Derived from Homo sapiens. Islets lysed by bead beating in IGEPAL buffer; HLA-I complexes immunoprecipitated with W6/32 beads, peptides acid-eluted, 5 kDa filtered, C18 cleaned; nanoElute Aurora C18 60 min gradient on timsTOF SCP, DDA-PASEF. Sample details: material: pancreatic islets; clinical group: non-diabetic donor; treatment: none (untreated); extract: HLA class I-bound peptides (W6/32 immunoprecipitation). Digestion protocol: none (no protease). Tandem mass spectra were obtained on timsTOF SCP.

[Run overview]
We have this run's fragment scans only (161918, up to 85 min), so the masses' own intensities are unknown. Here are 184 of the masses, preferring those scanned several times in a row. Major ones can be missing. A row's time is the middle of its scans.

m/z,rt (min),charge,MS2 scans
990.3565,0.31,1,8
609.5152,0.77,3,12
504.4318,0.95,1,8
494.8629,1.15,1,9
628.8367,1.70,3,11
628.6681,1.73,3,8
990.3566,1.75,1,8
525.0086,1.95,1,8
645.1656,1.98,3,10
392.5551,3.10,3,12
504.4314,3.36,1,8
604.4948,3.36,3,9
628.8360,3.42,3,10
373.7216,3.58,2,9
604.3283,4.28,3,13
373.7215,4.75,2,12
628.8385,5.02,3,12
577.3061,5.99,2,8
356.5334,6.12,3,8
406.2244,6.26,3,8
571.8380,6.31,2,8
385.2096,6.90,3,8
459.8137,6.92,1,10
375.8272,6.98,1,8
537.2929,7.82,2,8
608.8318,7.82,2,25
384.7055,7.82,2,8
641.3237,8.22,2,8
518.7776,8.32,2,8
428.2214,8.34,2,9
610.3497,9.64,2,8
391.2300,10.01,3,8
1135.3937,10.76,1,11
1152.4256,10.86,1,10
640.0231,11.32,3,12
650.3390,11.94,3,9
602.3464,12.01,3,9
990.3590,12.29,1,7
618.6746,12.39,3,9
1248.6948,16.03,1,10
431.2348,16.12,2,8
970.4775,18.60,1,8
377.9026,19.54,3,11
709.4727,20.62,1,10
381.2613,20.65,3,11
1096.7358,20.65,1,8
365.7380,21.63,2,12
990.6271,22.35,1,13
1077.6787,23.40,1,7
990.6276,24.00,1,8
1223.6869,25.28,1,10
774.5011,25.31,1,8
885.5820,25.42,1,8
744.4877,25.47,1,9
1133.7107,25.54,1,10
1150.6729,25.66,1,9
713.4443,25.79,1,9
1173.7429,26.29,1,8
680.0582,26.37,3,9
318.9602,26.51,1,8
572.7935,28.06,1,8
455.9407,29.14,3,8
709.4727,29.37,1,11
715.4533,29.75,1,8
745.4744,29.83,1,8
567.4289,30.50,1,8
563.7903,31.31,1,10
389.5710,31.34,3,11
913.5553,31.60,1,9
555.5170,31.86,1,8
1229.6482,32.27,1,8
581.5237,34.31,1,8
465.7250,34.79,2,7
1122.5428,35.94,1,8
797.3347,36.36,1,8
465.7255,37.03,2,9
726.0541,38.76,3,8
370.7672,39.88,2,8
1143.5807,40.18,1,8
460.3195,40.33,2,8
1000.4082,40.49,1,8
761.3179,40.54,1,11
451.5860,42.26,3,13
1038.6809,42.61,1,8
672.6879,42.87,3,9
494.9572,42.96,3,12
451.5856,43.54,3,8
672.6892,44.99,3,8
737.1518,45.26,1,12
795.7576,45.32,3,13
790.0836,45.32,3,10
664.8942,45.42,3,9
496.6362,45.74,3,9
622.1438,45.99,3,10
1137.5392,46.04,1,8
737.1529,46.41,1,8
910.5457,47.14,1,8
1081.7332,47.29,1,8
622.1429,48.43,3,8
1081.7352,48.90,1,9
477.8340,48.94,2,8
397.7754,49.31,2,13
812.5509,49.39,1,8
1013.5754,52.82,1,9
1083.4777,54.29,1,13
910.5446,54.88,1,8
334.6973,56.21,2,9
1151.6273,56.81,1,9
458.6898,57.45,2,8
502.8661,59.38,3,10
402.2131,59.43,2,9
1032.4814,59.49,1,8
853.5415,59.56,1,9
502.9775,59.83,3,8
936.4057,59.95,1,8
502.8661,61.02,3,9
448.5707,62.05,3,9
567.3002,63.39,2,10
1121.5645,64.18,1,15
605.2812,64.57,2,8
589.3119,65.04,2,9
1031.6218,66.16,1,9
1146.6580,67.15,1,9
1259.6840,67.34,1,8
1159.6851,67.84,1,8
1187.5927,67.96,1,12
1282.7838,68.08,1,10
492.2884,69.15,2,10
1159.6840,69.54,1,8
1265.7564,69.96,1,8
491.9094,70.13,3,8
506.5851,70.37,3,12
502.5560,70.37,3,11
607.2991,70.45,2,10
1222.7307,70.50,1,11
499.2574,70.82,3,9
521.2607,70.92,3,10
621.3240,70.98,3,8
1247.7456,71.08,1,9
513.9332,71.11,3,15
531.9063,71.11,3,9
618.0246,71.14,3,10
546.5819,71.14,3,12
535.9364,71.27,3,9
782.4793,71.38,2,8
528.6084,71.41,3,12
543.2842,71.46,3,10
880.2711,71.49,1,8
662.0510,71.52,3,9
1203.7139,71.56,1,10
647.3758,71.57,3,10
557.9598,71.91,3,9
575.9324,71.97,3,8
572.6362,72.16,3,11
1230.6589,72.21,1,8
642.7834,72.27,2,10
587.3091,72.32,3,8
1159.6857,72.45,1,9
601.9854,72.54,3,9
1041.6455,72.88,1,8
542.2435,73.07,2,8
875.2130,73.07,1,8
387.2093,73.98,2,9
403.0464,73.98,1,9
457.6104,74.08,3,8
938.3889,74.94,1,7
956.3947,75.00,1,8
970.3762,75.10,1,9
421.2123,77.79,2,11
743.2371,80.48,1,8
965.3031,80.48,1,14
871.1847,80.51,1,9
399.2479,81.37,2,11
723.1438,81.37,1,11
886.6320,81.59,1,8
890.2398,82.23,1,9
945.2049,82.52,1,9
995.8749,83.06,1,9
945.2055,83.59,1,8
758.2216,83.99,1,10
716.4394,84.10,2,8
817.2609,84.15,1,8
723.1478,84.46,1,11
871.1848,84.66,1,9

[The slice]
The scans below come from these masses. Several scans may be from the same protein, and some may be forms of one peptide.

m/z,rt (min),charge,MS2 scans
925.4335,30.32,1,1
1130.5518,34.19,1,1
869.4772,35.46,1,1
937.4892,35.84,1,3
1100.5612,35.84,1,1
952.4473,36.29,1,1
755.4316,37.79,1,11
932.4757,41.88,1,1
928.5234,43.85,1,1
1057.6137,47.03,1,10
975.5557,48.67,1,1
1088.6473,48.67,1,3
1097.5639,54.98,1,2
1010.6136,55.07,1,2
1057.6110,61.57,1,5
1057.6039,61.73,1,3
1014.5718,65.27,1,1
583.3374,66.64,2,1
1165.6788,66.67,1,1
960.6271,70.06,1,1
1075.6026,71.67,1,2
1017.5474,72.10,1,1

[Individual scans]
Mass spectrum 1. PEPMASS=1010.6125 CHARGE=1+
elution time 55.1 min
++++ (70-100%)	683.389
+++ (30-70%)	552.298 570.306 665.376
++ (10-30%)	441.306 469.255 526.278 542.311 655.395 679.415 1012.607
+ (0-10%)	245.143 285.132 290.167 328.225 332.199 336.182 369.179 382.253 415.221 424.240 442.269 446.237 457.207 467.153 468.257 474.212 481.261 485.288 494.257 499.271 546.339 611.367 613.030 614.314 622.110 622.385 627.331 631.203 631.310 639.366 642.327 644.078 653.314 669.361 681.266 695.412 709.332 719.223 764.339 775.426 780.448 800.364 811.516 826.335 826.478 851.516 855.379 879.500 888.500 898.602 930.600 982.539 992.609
Candidate: IAFHTIPVI [0.99]
Source protein: All-trans-retinol 13,14-reductase (RETSAT, Q6NUM9)
Peak labels: {"285.132": "FH internal", "328.225": "y3", "332.199": "b3", "441.306": "y4", "469.255": "b4", "499.271": "FHTI internal", "542.311": "a5", "552.298": "b5-H2O", "570.306": "b5", "655.395": "a6", "665.376": "b6-H2O", "679.415": "y6", "683.389": "b6", "780.448": "b7", "826.478": "y7", "851.516": "a8", "879.500": "b8", "992.609": "p-H2O"}

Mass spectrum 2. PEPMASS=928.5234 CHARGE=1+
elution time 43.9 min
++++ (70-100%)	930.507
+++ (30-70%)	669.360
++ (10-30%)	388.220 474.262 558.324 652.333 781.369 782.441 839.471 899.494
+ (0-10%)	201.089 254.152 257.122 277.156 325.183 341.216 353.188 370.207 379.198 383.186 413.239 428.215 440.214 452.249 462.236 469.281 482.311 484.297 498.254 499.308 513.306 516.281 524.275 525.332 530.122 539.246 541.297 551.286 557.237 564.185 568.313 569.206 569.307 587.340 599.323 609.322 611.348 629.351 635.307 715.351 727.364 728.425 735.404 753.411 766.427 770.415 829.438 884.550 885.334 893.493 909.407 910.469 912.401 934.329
Candidate: AEVLQQLGA [0.99]
Source protein: All-trans-retinol 13,14-reductase (RETSAT, Q6NUM9)
Peak labels: {"201.089": "b2", "341.216": "VLQ internal", "370.207": "y4-H2O", "388.220": "y4", "413.239": "b4", "469.281": "VLQQ internal", "513.306": "a5", "516.281": "y5", "524.275": "b5-NH3", "541.297": "b5", "629.351": "y6", "652.333": "b6-NH3", "669.360": "b6", "728.425": "y7", "782.441": "b7", "839.471": "b8"}

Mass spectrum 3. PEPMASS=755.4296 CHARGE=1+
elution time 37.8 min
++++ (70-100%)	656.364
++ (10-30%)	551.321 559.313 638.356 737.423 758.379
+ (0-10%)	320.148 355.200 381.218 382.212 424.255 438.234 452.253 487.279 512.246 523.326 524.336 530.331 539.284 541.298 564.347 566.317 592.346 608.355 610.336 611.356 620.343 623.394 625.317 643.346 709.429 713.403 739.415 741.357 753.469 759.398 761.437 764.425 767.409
Candidate: VPPSGLSV [0.99]
Source protein: Angiopoietin-related protein 4 (ANGPTL4, Q9BY76)
Peak labels: {"355.200": "PSGL internal", "381.218": "b4", "438.234": "b5", "452.253": "PPSGL internal", "523.326": "a6", "524.336": "a6 M+1", "539.284": "PPSGLS internal", "541.298": "y6-H2O", "551.321": "b6", "559.313": "y6", "620.343": "b7-H2O", "638.356": "b7", "656.364": "y7", "737.423": "p-H2O"}

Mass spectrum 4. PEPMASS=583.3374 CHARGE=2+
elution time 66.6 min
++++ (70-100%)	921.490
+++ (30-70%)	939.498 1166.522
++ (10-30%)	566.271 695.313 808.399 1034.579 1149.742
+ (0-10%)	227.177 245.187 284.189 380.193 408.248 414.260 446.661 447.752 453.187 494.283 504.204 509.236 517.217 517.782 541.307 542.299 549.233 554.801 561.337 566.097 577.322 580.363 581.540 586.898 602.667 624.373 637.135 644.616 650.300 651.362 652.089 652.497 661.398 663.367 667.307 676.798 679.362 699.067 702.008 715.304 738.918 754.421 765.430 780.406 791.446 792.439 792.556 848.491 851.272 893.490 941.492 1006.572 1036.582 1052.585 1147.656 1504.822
Candidate: ILWEHLEIL [0.99]
Source protein: Protein C-ets-1 (ETS1, P14921)
Peak labels: {"227.177": "b2", "245.187": "y2", "380.193": "EHL internal", "453.187": "WEH internal", "509.236": "EHLE internal", "517.782": "b8++", "542.299": "b4", "566.271": "LWEH internal", "624.373": "y5", "651.362": "a5", "679.362": "b5", "792.439": "b6", "893.490": "a7", "921.490": "b7", "939.498": "y7", "1006.572": "a8", "1034.579": "b8", "1052.585": "y8"}

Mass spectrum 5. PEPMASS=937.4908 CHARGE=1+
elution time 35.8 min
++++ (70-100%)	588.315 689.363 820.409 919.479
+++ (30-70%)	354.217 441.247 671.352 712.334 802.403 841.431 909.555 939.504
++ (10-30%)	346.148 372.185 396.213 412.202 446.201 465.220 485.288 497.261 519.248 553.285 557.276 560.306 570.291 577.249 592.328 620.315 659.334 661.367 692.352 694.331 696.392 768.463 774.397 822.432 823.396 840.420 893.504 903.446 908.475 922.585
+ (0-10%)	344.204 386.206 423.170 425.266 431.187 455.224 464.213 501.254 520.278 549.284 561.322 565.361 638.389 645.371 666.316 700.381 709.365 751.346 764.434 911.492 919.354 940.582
Candidate: PKQSFTMV [0.99]
Source protein: LIM and SH3 domain protein 1 (LASP1, Q14847)
Peak labels: {"354.217": "b3", "441.247": "b4", "464.213": "QSFT internal", "570.291": "b5-H2O", "588.315": "b5", "661.367": "a6", "671.352": "b6-H2O", "689.363": "b6", "694.331": "y6-H2O", "712.334": "y6", "802.403": "b7-H2O", "820.409": "b7", "822.432": "y7-H2O", "823.396": "y7-NH3", "840.420": "y7", "919.479": "p-H2O"}

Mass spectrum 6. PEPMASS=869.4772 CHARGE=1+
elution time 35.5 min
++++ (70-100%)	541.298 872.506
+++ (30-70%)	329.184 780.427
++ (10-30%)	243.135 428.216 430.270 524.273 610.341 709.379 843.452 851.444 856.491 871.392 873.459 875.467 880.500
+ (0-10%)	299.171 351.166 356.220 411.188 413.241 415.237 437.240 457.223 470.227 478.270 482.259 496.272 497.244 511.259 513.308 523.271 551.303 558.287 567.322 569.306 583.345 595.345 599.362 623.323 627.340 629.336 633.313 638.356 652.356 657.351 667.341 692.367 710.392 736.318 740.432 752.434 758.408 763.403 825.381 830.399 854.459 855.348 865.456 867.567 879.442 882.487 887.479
Candidate: LELGQPAAA [0.99]
Source protein: 40-kDa huntingtin-associated protein (F8A1, P23610)
Peak labels: {"243.135": "b2", "299.171": "LGQ internal", "329.184": "y4", "356.220": "b3", "413.241": "b4", "428.216": "ELGQ internal", "497.244": "y6-NH3", "513.308": "a5", "524.273": "b5-NH3", "541.298": "b5", "627.340": "y7", "638.356": "b6", "692.367": "b7-NH3", "709.379": "b7", "710.392": "b7 M+1", "752.434": "a8", "763.403": "b8-NH3", "780.427": "b8"}

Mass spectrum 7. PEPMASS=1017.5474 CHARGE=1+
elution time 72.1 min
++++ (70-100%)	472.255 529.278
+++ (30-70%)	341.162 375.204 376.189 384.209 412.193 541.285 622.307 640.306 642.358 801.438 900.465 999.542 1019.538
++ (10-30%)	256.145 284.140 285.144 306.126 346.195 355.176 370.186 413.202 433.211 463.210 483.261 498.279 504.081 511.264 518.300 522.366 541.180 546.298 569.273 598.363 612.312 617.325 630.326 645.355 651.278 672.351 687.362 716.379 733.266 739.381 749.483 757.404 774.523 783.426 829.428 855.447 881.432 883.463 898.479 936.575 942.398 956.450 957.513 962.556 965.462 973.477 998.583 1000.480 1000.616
Candidate: FLDLGPWAV [0.99]
Source protein: Regulatory-associated protein of mTOR (RPTOR, Q8N122)
Peak labels: {"341.162": "GPW internal", "355.176": "PWA internal", "375.204": "y3", "376.189": "b3", "412.193": "GPWA internal", "413.202": "GPWA internal M+1", "472.255": "y4", "518.300": "a5", "529.278": "y5", "546.298": "b5", "642.358": "y6", "739.381": "y7-H2O", "801.438": "a7", "829.428": "b7", "900.465": "b8", "999.542": "p-H2O"}

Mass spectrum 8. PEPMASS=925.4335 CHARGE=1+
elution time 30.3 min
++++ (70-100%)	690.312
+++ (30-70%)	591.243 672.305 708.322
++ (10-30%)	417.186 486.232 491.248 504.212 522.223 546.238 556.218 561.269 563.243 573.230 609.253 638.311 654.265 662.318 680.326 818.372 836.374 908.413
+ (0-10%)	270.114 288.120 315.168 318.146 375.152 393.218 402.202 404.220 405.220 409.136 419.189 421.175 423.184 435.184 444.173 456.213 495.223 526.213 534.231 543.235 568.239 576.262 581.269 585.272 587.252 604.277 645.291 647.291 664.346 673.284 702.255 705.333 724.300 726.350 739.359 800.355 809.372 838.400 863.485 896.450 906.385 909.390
Candidate: GETFSSVQA [0.99]
Source protein: Replication factor C subunit 1 (RFC1, P35251)
Peak labels: {"288.120": "b3", "315.168": "SVQ internal", "402.202": "SSVQ internal", "404.220": "y4", "417.186": "b4-H2O", "423.184": "TFSS internal", "435.184": "b4", "491.248": "y5", "504.212": "b5-H2O", "522.223": "b5", "591.243": "b6-H2O", "609.253": "b6", "638.311": "y6", "680.326": "a7", "690.312": "b7-H2O", "708.322": "b7", "739.359": "y7", "818.372": "b8-H2O", "836.374": "b8", "908.413": "p-NH3"}

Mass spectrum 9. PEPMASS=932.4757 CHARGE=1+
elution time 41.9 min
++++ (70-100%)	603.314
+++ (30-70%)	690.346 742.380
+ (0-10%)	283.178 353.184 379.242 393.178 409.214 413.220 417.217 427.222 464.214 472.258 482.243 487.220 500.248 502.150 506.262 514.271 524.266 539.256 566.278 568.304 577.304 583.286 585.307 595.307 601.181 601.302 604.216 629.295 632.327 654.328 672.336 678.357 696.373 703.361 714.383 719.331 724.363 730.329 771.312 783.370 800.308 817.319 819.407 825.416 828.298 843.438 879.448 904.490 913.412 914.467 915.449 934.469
Candidate: IESPPAFTA [0.99]
Source protein: Transcriptional adapter 1 (TADA1, Q96BN2)
Peak labels: {"353.184": "SPPA internal", "409.214": "y4", "413.220": "PPAF internal", "417.217": "PAFT internal", "427.222": "b4", "506.262": "y5", "514.271": "PPAFT internal", "524.266": "b5", "577.304": "b6-H2O", "585.307": "y6-H2O", "595.307": "b6", "603.314": "y6", "672.336": "y7-H2O", "690.346": "y7", "714.383": "a7", "724.363": "b7-H2O", "742.380": "b7", "819.407": "y8", "825.416": "b8-H2O", "843.438": "b8", "914.467": "p-H2O", "915.449": "p-NH3"}

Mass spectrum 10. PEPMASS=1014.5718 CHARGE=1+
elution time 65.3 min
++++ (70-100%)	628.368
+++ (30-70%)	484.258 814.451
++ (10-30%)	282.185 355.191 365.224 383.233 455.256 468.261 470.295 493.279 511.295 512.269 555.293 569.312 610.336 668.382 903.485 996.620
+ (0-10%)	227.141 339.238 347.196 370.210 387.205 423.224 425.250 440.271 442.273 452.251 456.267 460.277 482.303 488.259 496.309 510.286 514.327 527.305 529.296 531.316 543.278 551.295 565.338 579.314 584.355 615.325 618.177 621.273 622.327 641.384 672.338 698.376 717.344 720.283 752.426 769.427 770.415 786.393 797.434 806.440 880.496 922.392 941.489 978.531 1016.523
Candidate: SIWPALTQV [0.99]
Source protein: Zinc finger BED domain-containing protein 6 (ZBED6, P86452)
Peak labels: {"282.185": "PAL internal", "347.196": "y3", "383.233": "PALT internal", "387.205": "b3", "442.273": "y4-H2O", "456.267": "a4", "460.277": "y4", "468.261": "IWPA internal", "484.258": "b4", "511.295": "PALTQ internal", "527.305": "a5", "531.316": "y5", "555.293": "b5", "628.368": "y6", "668.382": "b6", "769.427": "b7", "797.434": "y7-NH3", "814.451": "y7"}

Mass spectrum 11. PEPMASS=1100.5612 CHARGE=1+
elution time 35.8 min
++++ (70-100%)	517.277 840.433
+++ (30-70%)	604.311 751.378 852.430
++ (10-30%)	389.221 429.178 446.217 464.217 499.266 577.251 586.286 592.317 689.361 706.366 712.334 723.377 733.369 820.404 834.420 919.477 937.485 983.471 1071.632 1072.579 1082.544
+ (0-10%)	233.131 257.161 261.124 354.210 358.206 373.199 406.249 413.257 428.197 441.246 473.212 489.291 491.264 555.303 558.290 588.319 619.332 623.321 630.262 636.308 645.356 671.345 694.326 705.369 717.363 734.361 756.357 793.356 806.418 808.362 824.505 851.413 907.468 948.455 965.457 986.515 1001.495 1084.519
Compared with scan 5, this peptide measures about 163.07 Da heavier. Shared peaks include that scan's y6 and y7. Shifted by that mass: that scan's b3 to 517.277 (b4 here), b4 to 604.311 (b5 here), b5 to 751.378 (b6 here), b6 to 852.430 (b7 here), b7 to 983.471 (b8 here).
Candidate: YPKQSFTMV [0.99]
Source protein: LIM and SH3 domain protein 1 (LASP1, Q14847)
Peak labels: {"233.131": "a2", "257.161": "KQ internal", "261.124": "b2", "354.210": "PKQ internal", "389.221": "b3", "441.246": "PKQS internal", "464.217": "QSFT internal", "489.291": "a4", "491.264": "KQSF internal", "499.266": "b4-H2O", "517.277": "b4", "588.319": "PKQSF internal", "604.311": "b5", "689.361": "PKQSFT internal", "694.326": "y6-H2O", "712.334": "y6", "723.377": "a6", "733.369": "b6-H2O", "734.361": "b6-NH3", "751.378": "b6", "834.420": "b7-H2O", "840.433": "y7", "852.430": "b7", "919.477": "y8-H2O", "937.485": "y8", "965.457": "b8-H2O", "983.471": "b8", "1082.544": "p-H2O"}

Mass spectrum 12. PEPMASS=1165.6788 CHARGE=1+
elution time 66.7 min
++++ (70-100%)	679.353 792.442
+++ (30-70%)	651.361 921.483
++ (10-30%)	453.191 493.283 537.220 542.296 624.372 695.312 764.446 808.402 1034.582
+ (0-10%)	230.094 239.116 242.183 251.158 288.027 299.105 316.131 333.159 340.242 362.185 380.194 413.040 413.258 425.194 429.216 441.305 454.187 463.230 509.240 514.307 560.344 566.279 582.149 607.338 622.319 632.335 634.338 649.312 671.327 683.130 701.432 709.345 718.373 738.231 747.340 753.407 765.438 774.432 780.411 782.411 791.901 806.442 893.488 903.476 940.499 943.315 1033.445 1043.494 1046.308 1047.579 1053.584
Same neutral mass as scan 4, in a different charge state and at about the same time. Recurring here: that scan's b4, b5, b6, b7, b8 and y5.
Candidate: ILWEHLEIL [0.99]
Source protein: Protein C-ets-1 (ETS1, P14921)
Peak labels: {"316.131": "WE internal", "362.185": "EHL-H2O internal", "380.194": "EHL internal", "413.258": "b3", "429.216": "LWE internal", "453.191": "WEH internal", "454.187": "WEH internal M+1", "493.283": "HLEI internal", "509.240": "EHLE internal", "514.307": "a4", "542.296": "b4", "566.279": "LWEH internal", "624.372": "y5", "651.361": "a5", "679.353": "b5", "753.407": "y6", "764.446": "a6", "765.438": "a6 M+1", "774.432": "b6-H2O", "792.442": "b6", "893.488": "a7", "903.476": "b7-H2O", "921.483": "b7", "1034.582": "b8"}

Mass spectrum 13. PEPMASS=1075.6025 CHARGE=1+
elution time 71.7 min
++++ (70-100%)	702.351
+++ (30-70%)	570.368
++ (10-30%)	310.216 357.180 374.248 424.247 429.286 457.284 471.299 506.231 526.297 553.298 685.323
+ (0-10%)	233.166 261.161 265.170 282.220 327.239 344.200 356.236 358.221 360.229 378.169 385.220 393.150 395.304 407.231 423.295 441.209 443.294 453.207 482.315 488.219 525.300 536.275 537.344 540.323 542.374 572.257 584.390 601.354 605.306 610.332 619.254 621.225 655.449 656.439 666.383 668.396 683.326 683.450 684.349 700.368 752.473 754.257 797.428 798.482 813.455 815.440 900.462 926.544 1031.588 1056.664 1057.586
Candidate: FLLPVINEM [0.99]
Source protein: MORF4 family-associated protein 1-like 1 (MRFAP1L1, Q96HT8) (or a close relative)
Peak labels: {"233.166": "a2", "261.161": "b2", "310.216": "LPV internal", "357.180": "INE internal", "374.248": "b3", "393.150": "y3", "423.295": "LLPV internal", "471.299": "b4", "488.219": "y4-H2O", "506.231": "y4", "542.374": "a5", "553.298": "PVINE internal", "570.368": "b5", "605.306": "y5", "655.449": "a6", "683.450": "b6", "684.349": "y6-H2O", "685.323": "y6-NH3", "702.351": "y6", "797.428": "y7-H2O", "815.440": "y7", "926.544": "b8", "1057.586": "p-H2O"}

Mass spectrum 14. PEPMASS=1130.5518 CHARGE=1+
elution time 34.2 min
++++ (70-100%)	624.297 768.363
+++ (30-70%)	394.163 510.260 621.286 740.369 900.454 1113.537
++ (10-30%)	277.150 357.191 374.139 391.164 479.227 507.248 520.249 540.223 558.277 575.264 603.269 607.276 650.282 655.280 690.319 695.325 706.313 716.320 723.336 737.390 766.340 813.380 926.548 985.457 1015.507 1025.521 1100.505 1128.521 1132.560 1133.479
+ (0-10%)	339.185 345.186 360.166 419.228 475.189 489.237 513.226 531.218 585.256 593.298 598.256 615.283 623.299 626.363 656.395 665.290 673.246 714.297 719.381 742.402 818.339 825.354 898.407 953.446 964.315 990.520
Candidate: TEYLNFEKS [0.99]
Source protein: Epithelial splicing regulatory protein 1 (ESRP1, Q6NXG1)
Peak labels: {"391.164": "NFE internal", "394.163": "b3", "489.237": "b4-H2O", "507.248": "b4", "510.260": "y4", "520.249": "EYLN internal", "593.298": "a5", "607.276": "y5-NH3", "621.286": "b5", "624.297": "y5", "719.381": "y6-H2O", "737.390": "y6", "740.369": "a6", "768.363": "b6", "900.454": "y7"}

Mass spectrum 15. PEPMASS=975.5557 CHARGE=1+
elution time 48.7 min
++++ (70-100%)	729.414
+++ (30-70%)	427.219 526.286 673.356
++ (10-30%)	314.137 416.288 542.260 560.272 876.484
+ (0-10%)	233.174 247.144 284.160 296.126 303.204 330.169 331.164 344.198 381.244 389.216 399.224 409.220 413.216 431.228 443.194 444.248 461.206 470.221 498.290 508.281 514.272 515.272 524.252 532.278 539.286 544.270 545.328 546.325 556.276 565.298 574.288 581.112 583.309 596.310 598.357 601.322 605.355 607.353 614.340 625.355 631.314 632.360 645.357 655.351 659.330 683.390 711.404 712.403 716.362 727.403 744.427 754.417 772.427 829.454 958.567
Candidate: VFPSEIVGK [0.99]
Source protein: Small ribosomal subunit protein eS7 (RPS7, P62081)
Peak labels: {"247.144": "b2", "296.126": "PSE-H2O internal", "303.204": "y3", "314.137": "PSE internal", "330.169": "SEI internal", "344.198": "b3", "399.224": "EIVG internal", "413.216": "b4-H2O", "416.288": "y4", "427.219": "PSEI internal", "431.228": "b4", "461.206": "FPSE internal", "526.286": "PSEIV internal", "532.278": "a5", "542.260": "b5-H2O", "545.328": "y5", "560.272": "b5", "583.309": "PSEIVG internal", "632.360": "y6", "645.357": "a6", "655.351": "b6-H2O", "673.356": "b6", "711.404": "y7-H2O", "729.414": "y7", "744.427": "a7", "754.417": "b7-H2O", "772.427": "b7", "829.454": "b8", "876.484": "y8"}

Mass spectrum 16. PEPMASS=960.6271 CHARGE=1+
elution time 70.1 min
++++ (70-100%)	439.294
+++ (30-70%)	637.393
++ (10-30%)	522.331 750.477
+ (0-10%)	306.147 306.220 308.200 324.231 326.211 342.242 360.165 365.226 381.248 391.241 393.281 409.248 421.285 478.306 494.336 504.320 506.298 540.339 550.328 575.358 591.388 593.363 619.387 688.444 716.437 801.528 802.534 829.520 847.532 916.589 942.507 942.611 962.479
Candidate: IPLPTPPII [0.99]
Source protein: Epithelial splicing regulatory protein 1 (ESRP1, Q6NXG1)
Peak labels: {"308.200": "PLP internal", "324.231": "b3", "342.242": "y3", "393.281": "a4", "409.248": "PLPT internal", "421.285": "b4", "439.294": "y4", "494.336": "a5", "504.320": "b5-H2O", "506.298": "PLPTP internal", "522.331": "b5", "540.339": "y5", "591.388": "a6", "619.387": "b6", "637.393": "y6", "688.444": "a7", "716.437": "b7", "750.477": "y7", "801.528": "a8", "829.520": "b8", "847.532": "y8", "942.611": "p-H2O"}

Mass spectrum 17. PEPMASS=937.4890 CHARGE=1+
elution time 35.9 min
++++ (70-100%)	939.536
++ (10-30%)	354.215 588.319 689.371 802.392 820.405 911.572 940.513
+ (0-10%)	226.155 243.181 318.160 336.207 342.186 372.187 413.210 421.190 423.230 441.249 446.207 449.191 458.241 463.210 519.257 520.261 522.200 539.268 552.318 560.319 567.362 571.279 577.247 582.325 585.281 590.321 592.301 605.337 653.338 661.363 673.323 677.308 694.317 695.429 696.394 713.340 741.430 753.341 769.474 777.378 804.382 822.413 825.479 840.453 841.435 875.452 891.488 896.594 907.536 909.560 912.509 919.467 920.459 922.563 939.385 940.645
The same precursor as scan 5 and at about the same time. Recurring here: that scan's b3, b4, b5, b6 and b7.
Candidate: PKQSFTMV [0.99]
Source protein: LIM and SH3 domain protein 1 (LASP1, Q14847)
Peak labels: {"226.155": "b2", "354.215": "b3", "423.230": "b4-H2O", "441.249": "b4", "560.319": "a5", "571.279": "b5-NH3", "588.319": "b5", "661.363": "a6", "689.371": "b6", "694.317": "y6-H2O", "802.392": "b7-H2O", "820.405": "b7", "822.413": "y7-H2O", "840.453": "y7", "919.467": "p-H2O", "920.459": "p-NH3"}

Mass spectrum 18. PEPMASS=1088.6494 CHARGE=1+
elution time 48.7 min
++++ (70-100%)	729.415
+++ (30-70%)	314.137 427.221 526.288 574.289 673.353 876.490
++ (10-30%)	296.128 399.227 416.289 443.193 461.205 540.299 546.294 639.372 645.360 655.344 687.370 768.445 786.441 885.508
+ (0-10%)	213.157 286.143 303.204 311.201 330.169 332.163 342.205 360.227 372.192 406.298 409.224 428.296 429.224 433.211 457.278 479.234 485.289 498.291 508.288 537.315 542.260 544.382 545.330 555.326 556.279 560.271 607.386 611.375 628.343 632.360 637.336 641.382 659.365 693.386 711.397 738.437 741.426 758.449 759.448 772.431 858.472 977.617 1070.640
Against scan 15, the neutral mass is about 113.09 Da heavier. Recurring here: scan 15's y3, y4, y5, y6, y7 and y8. Moved by the same mass: that scan's b5 to 673.353 (b6 here), b6 to 786.441 (b7 here), b7 to 885.508 (b8 here).
Candidate: LVFPSEIVGK [0.99]
Source protein: Small ribosomal subunit protein eS7 (RPS7, P62081)
Peak labels: {"213.157": "b2", "296.128": "PSE-H2O internal", "303.204": "y3", "314.137": "PSE internal", "330.169": "SEI internal", "332.163": "FPS internal", "342.205": "EIV internal", "360.227": "b3", "399.227": "EIVG internal", "416.289": "y4", "427.221": "PSEI internal", "457.278": "b4", "461.205": "FPSE internal", "526.288": "PSEIV internal", "545.330": "y5", "632.360": "y6", "645.360": "a6", "655.344": "b6-H2O", "673.353": "b6", "711.397": "y7-H2O", "729.415": "y7", "758.449": "a7", "768.445": "b7-H2O", "786.441": "b7", "858.472": "y8-H2O", "876.490": "y8", "885.508": "b8", "1070.640": "p-H2O"}

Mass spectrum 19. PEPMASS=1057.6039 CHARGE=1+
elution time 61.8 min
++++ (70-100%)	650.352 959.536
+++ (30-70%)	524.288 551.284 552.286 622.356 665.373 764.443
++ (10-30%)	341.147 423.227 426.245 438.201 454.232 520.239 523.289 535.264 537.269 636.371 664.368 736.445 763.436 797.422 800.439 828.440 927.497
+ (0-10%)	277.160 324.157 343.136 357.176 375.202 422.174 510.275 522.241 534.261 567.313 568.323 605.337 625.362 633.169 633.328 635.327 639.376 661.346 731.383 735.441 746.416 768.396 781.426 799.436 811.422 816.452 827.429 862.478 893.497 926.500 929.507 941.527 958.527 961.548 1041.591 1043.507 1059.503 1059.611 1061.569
Candidate: VPPENIIYI [0.98]
Source protein: Antizyme inhibitor 1 (AZIN1, O14977)
Peak labels: {"277.160": "y2-H2O", "324.157": "PPE internal", "341.147": "PEN internal", "357.176": "ENI internal", "423.227": "b4", "438.201": "PPEN internal", "454.232": "PENI internal", "520.239": "b5-NH3", "537.269": "b5", "551.284": "PPENI internal", "567.313": "PENII internal", "622.356": "a6", "633.328": "b6-NH3", "650.352": "b6", "664.368": "PPENII internal", "735.441": "a7", "746.416": "b7-NH3", "763.436": "b7", "926.500": "b8", "958.527": "y8"}

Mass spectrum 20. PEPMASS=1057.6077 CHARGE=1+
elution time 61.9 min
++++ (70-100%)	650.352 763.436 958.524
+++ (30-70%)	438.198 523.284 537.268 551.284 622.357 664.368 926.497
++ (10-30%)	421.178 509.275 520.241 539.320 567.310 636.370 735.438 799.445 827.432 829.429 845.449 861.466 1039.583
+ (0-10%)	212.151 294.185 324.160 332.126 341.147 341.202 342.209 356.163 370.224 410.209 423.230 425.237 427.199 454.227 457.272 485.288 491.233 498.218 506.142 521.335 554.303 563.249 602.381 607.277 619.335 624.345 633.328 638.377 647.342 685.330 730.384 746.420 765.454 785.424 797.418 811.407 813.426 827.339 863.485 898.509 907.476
Same precursor as scan 19 and at about the same time. Recurring here: that scan's b4, b5, b6, b7, b8 and y8.
Candidate: VPPENIIYI [0.98]
Source protein: Antizyme inhibitor 1 (AZIN1, O14977)
Peak labels: {"294.185": "b3", "324.160": "PPE internal", "341.147": "PEN internal", "423.230": "b4", "438.198": "PPEN internal", "454.227": "PENI internal", "509.275": "a5", "520.241": "b5-NH3", "521.335": "y4", "537.268": "b5", "551.284": "PPENI internal", "567.310": "PENII internal", "622.357": "a6", "633.328": "b6-NH3", "650.352": "b6", "664.368": "PPENII internal", "730.384": "PENIIY internal", "735.438": "a7", "746.420": "b7-NH3", "763.436": "b7", "861.466": "y7", "898.509": "a8", "926.497": "b8", "958.524": "y8", "1039.583": "p-H2O"}

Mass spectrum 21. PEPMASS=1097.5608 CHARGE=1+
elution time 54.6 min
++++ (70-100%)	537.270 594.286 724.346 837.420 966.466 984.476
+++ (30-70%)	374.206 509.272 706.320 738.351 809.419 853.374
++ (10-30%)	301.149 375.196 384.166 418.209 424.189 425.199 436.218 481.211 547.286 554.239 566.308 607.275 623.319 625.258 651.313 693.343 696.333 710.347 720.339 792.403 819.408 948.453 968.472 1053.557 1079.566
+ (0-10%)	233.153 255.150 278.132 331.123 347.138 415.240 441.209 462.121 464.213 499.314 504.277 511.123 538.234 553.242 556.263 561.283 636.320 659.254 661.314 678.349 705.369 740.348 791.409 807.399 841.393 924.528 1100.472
Candidate: LPYYGGSVEI [0.99]
Source protein: Leishmanolysin-like peptidase (LMLN, Q96KR4)
Peak labels: {"301.149": "GGSV internal", "374.206": "b3", "424.189": "PYY internal", "425.199": "PYY internal M+1", "481.211": "PYYG internal", "504.277": "y5", "509.272": "a4", "537.270": "b4", "538.234": "PYYGG internal", "561.283": "y6", "594.286": "b5", "623.319": "a6", "625.258": "PYYGGS internal", "651.313": "b6", "706.320": "y7-H2O", "710.347": "a7", "720.339": "b7-H2O", "724.346": "y7", "738.351": "b7", "809.419": "a8", "819.408": "b8-H2O", "837.420": "b8", "948.453": "b9-H2O", "966.466": "b9", "984.476": "y9", "1079.566": "p-H2O"}

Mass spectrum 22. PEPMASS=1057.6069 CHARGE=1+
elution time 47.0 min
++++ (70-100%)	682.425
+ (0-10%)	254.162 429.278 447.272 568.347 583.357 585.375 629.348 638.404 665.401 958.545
Candidate: FLDPRPLTV [0.90]
Source protein: Cytochrome P450 1B1 (CYP1B1, Q16678)
Peak labels: {"254.162": "PR internal", "429.278": "y4", "568.347": "y5-NH3", "585.375": "y5", "629.348": "b5", "665.401": "y6-NH3", "682.425": "y6"}

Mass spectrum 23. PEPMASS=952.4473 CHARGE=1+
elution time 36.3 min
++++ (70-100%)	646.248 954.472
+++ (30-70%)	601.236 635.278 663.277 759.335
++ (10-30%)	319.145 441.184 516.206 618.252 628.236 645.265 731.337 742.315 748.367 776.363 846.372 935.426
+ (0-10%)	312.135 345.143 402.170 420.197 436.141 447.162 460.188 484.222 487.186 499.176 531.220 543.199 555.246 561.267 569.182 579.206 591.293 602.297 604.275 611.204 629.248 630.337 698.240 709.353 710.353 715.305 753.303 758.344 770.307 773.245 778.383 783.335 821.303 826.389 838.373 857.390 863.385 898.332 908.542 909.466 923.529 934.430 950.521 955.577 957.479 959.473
Candidate: NETNGFISA [0.99]
Source protein: Mesoderm induction early response protein 3 (MIER3, Q7Z3K6)
Peak labels: {"319.145": "NGF internal", "345.143": "b3", "441.184": "b4-H2O", "499.176": "b5-NH3", "516.206": "b5", "591.293": "y6-NH3", "635.278": "a6", "645.265": "b6-H2O", "646.248": "b6-NH3", "663.277": "b6", "709.353": "y7", "748.367": "a7", "758.344": "b7-H2O", "759.335": "b7-NH3", "776.363": "b7", "838.373": "y8", "846.372": "b8-NH3", "863.385": "b8", "934.430": "p-H2O", "935.426": "p-NH3"}

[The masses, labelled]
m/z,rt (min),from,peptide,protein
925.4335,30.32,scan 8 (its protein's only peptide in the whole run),GETFSSVQA,RFC1 (rests on one peptide)
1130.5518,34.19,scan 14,TEYLNFEKS,ESRP1
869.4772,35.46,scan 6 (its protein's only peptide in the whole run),LELGQPAAA,F8A1 (rests on one peptide)
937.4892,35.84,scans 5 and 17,PKQSFTMV,LASP1
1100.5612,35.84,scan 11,YPKQSFTMV,LASP1
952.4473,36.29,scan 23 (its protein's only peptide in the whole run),NETNGFISA,MIER3 (rests on one peptide)
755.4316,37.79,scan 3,VPPSGLSV,ANGPTL4
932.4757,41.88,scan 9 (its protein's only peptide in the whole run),IESPPAFTA,TADA1 (rests on one peptide)
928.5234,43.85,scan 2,AEVLQQLGA,RETSAT
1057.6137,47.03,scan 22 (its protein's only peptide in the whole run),FLDPRPLTV,CYP1B1 (rests on one peptide)
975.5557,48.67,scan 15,VFPSEIVGK,RPS7
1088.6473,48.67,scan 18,LVFPSEIVGK,RPS7
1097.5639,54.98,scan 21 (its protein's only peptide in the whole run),LPYYGGSVEI,LMLN (rests on one peptide)
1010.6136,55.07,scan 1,IAFHTIPVI,RETSAT
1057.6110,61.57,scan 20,VPPENIIYI,AZIN1
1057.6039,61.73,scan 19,VPPENIIYI,AZIN1
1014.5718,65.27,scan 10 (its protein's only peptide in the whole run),SIWPALTQV,ZBED6 (rests on one peptide)
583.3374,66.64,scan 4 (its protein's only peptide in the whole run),ILWEHLEIL,ETS1 (rests on one peptide)
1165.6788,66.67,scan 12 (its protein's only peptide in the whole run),ILWEHLEIL,ETS1 (rests on one peptide)
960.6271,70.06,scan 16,IPLPTPPII,ESRP1
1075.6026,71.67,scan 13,FLLPVINEM,MRFAP1L1 (or a close relative)
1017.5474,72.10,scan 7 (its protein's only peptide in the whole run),FLDLGPWAV,RPTOR (rests on one peptide)

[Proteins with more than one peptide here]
- Scans 1 and 2: 2 peptides of All-trans-retinol 13,14-reductase (RETSAT, Q6NUM9). These scans cover residues 243-251 and 299-307 of its 610 residues.
- Scans 5, 11 and 17: 2 peptides of LIM and SH3 domain protein 1 (LASP1, Q14847). These scans cover residues 57-65 of its 261 residues.
- Scans 14 and 16: 2 peptides of Epithelial splicing regulatory protein 1 (ESRP1, Q6NXG1). These scans cover residues 162-170 and 422-430 of its 681 residues.
- Scans 15 and 18: 2 peptides of Small ribosomal subunit protein eS7 (RPS7, P62081). These scans cover residues 133-142 of its 194 residues.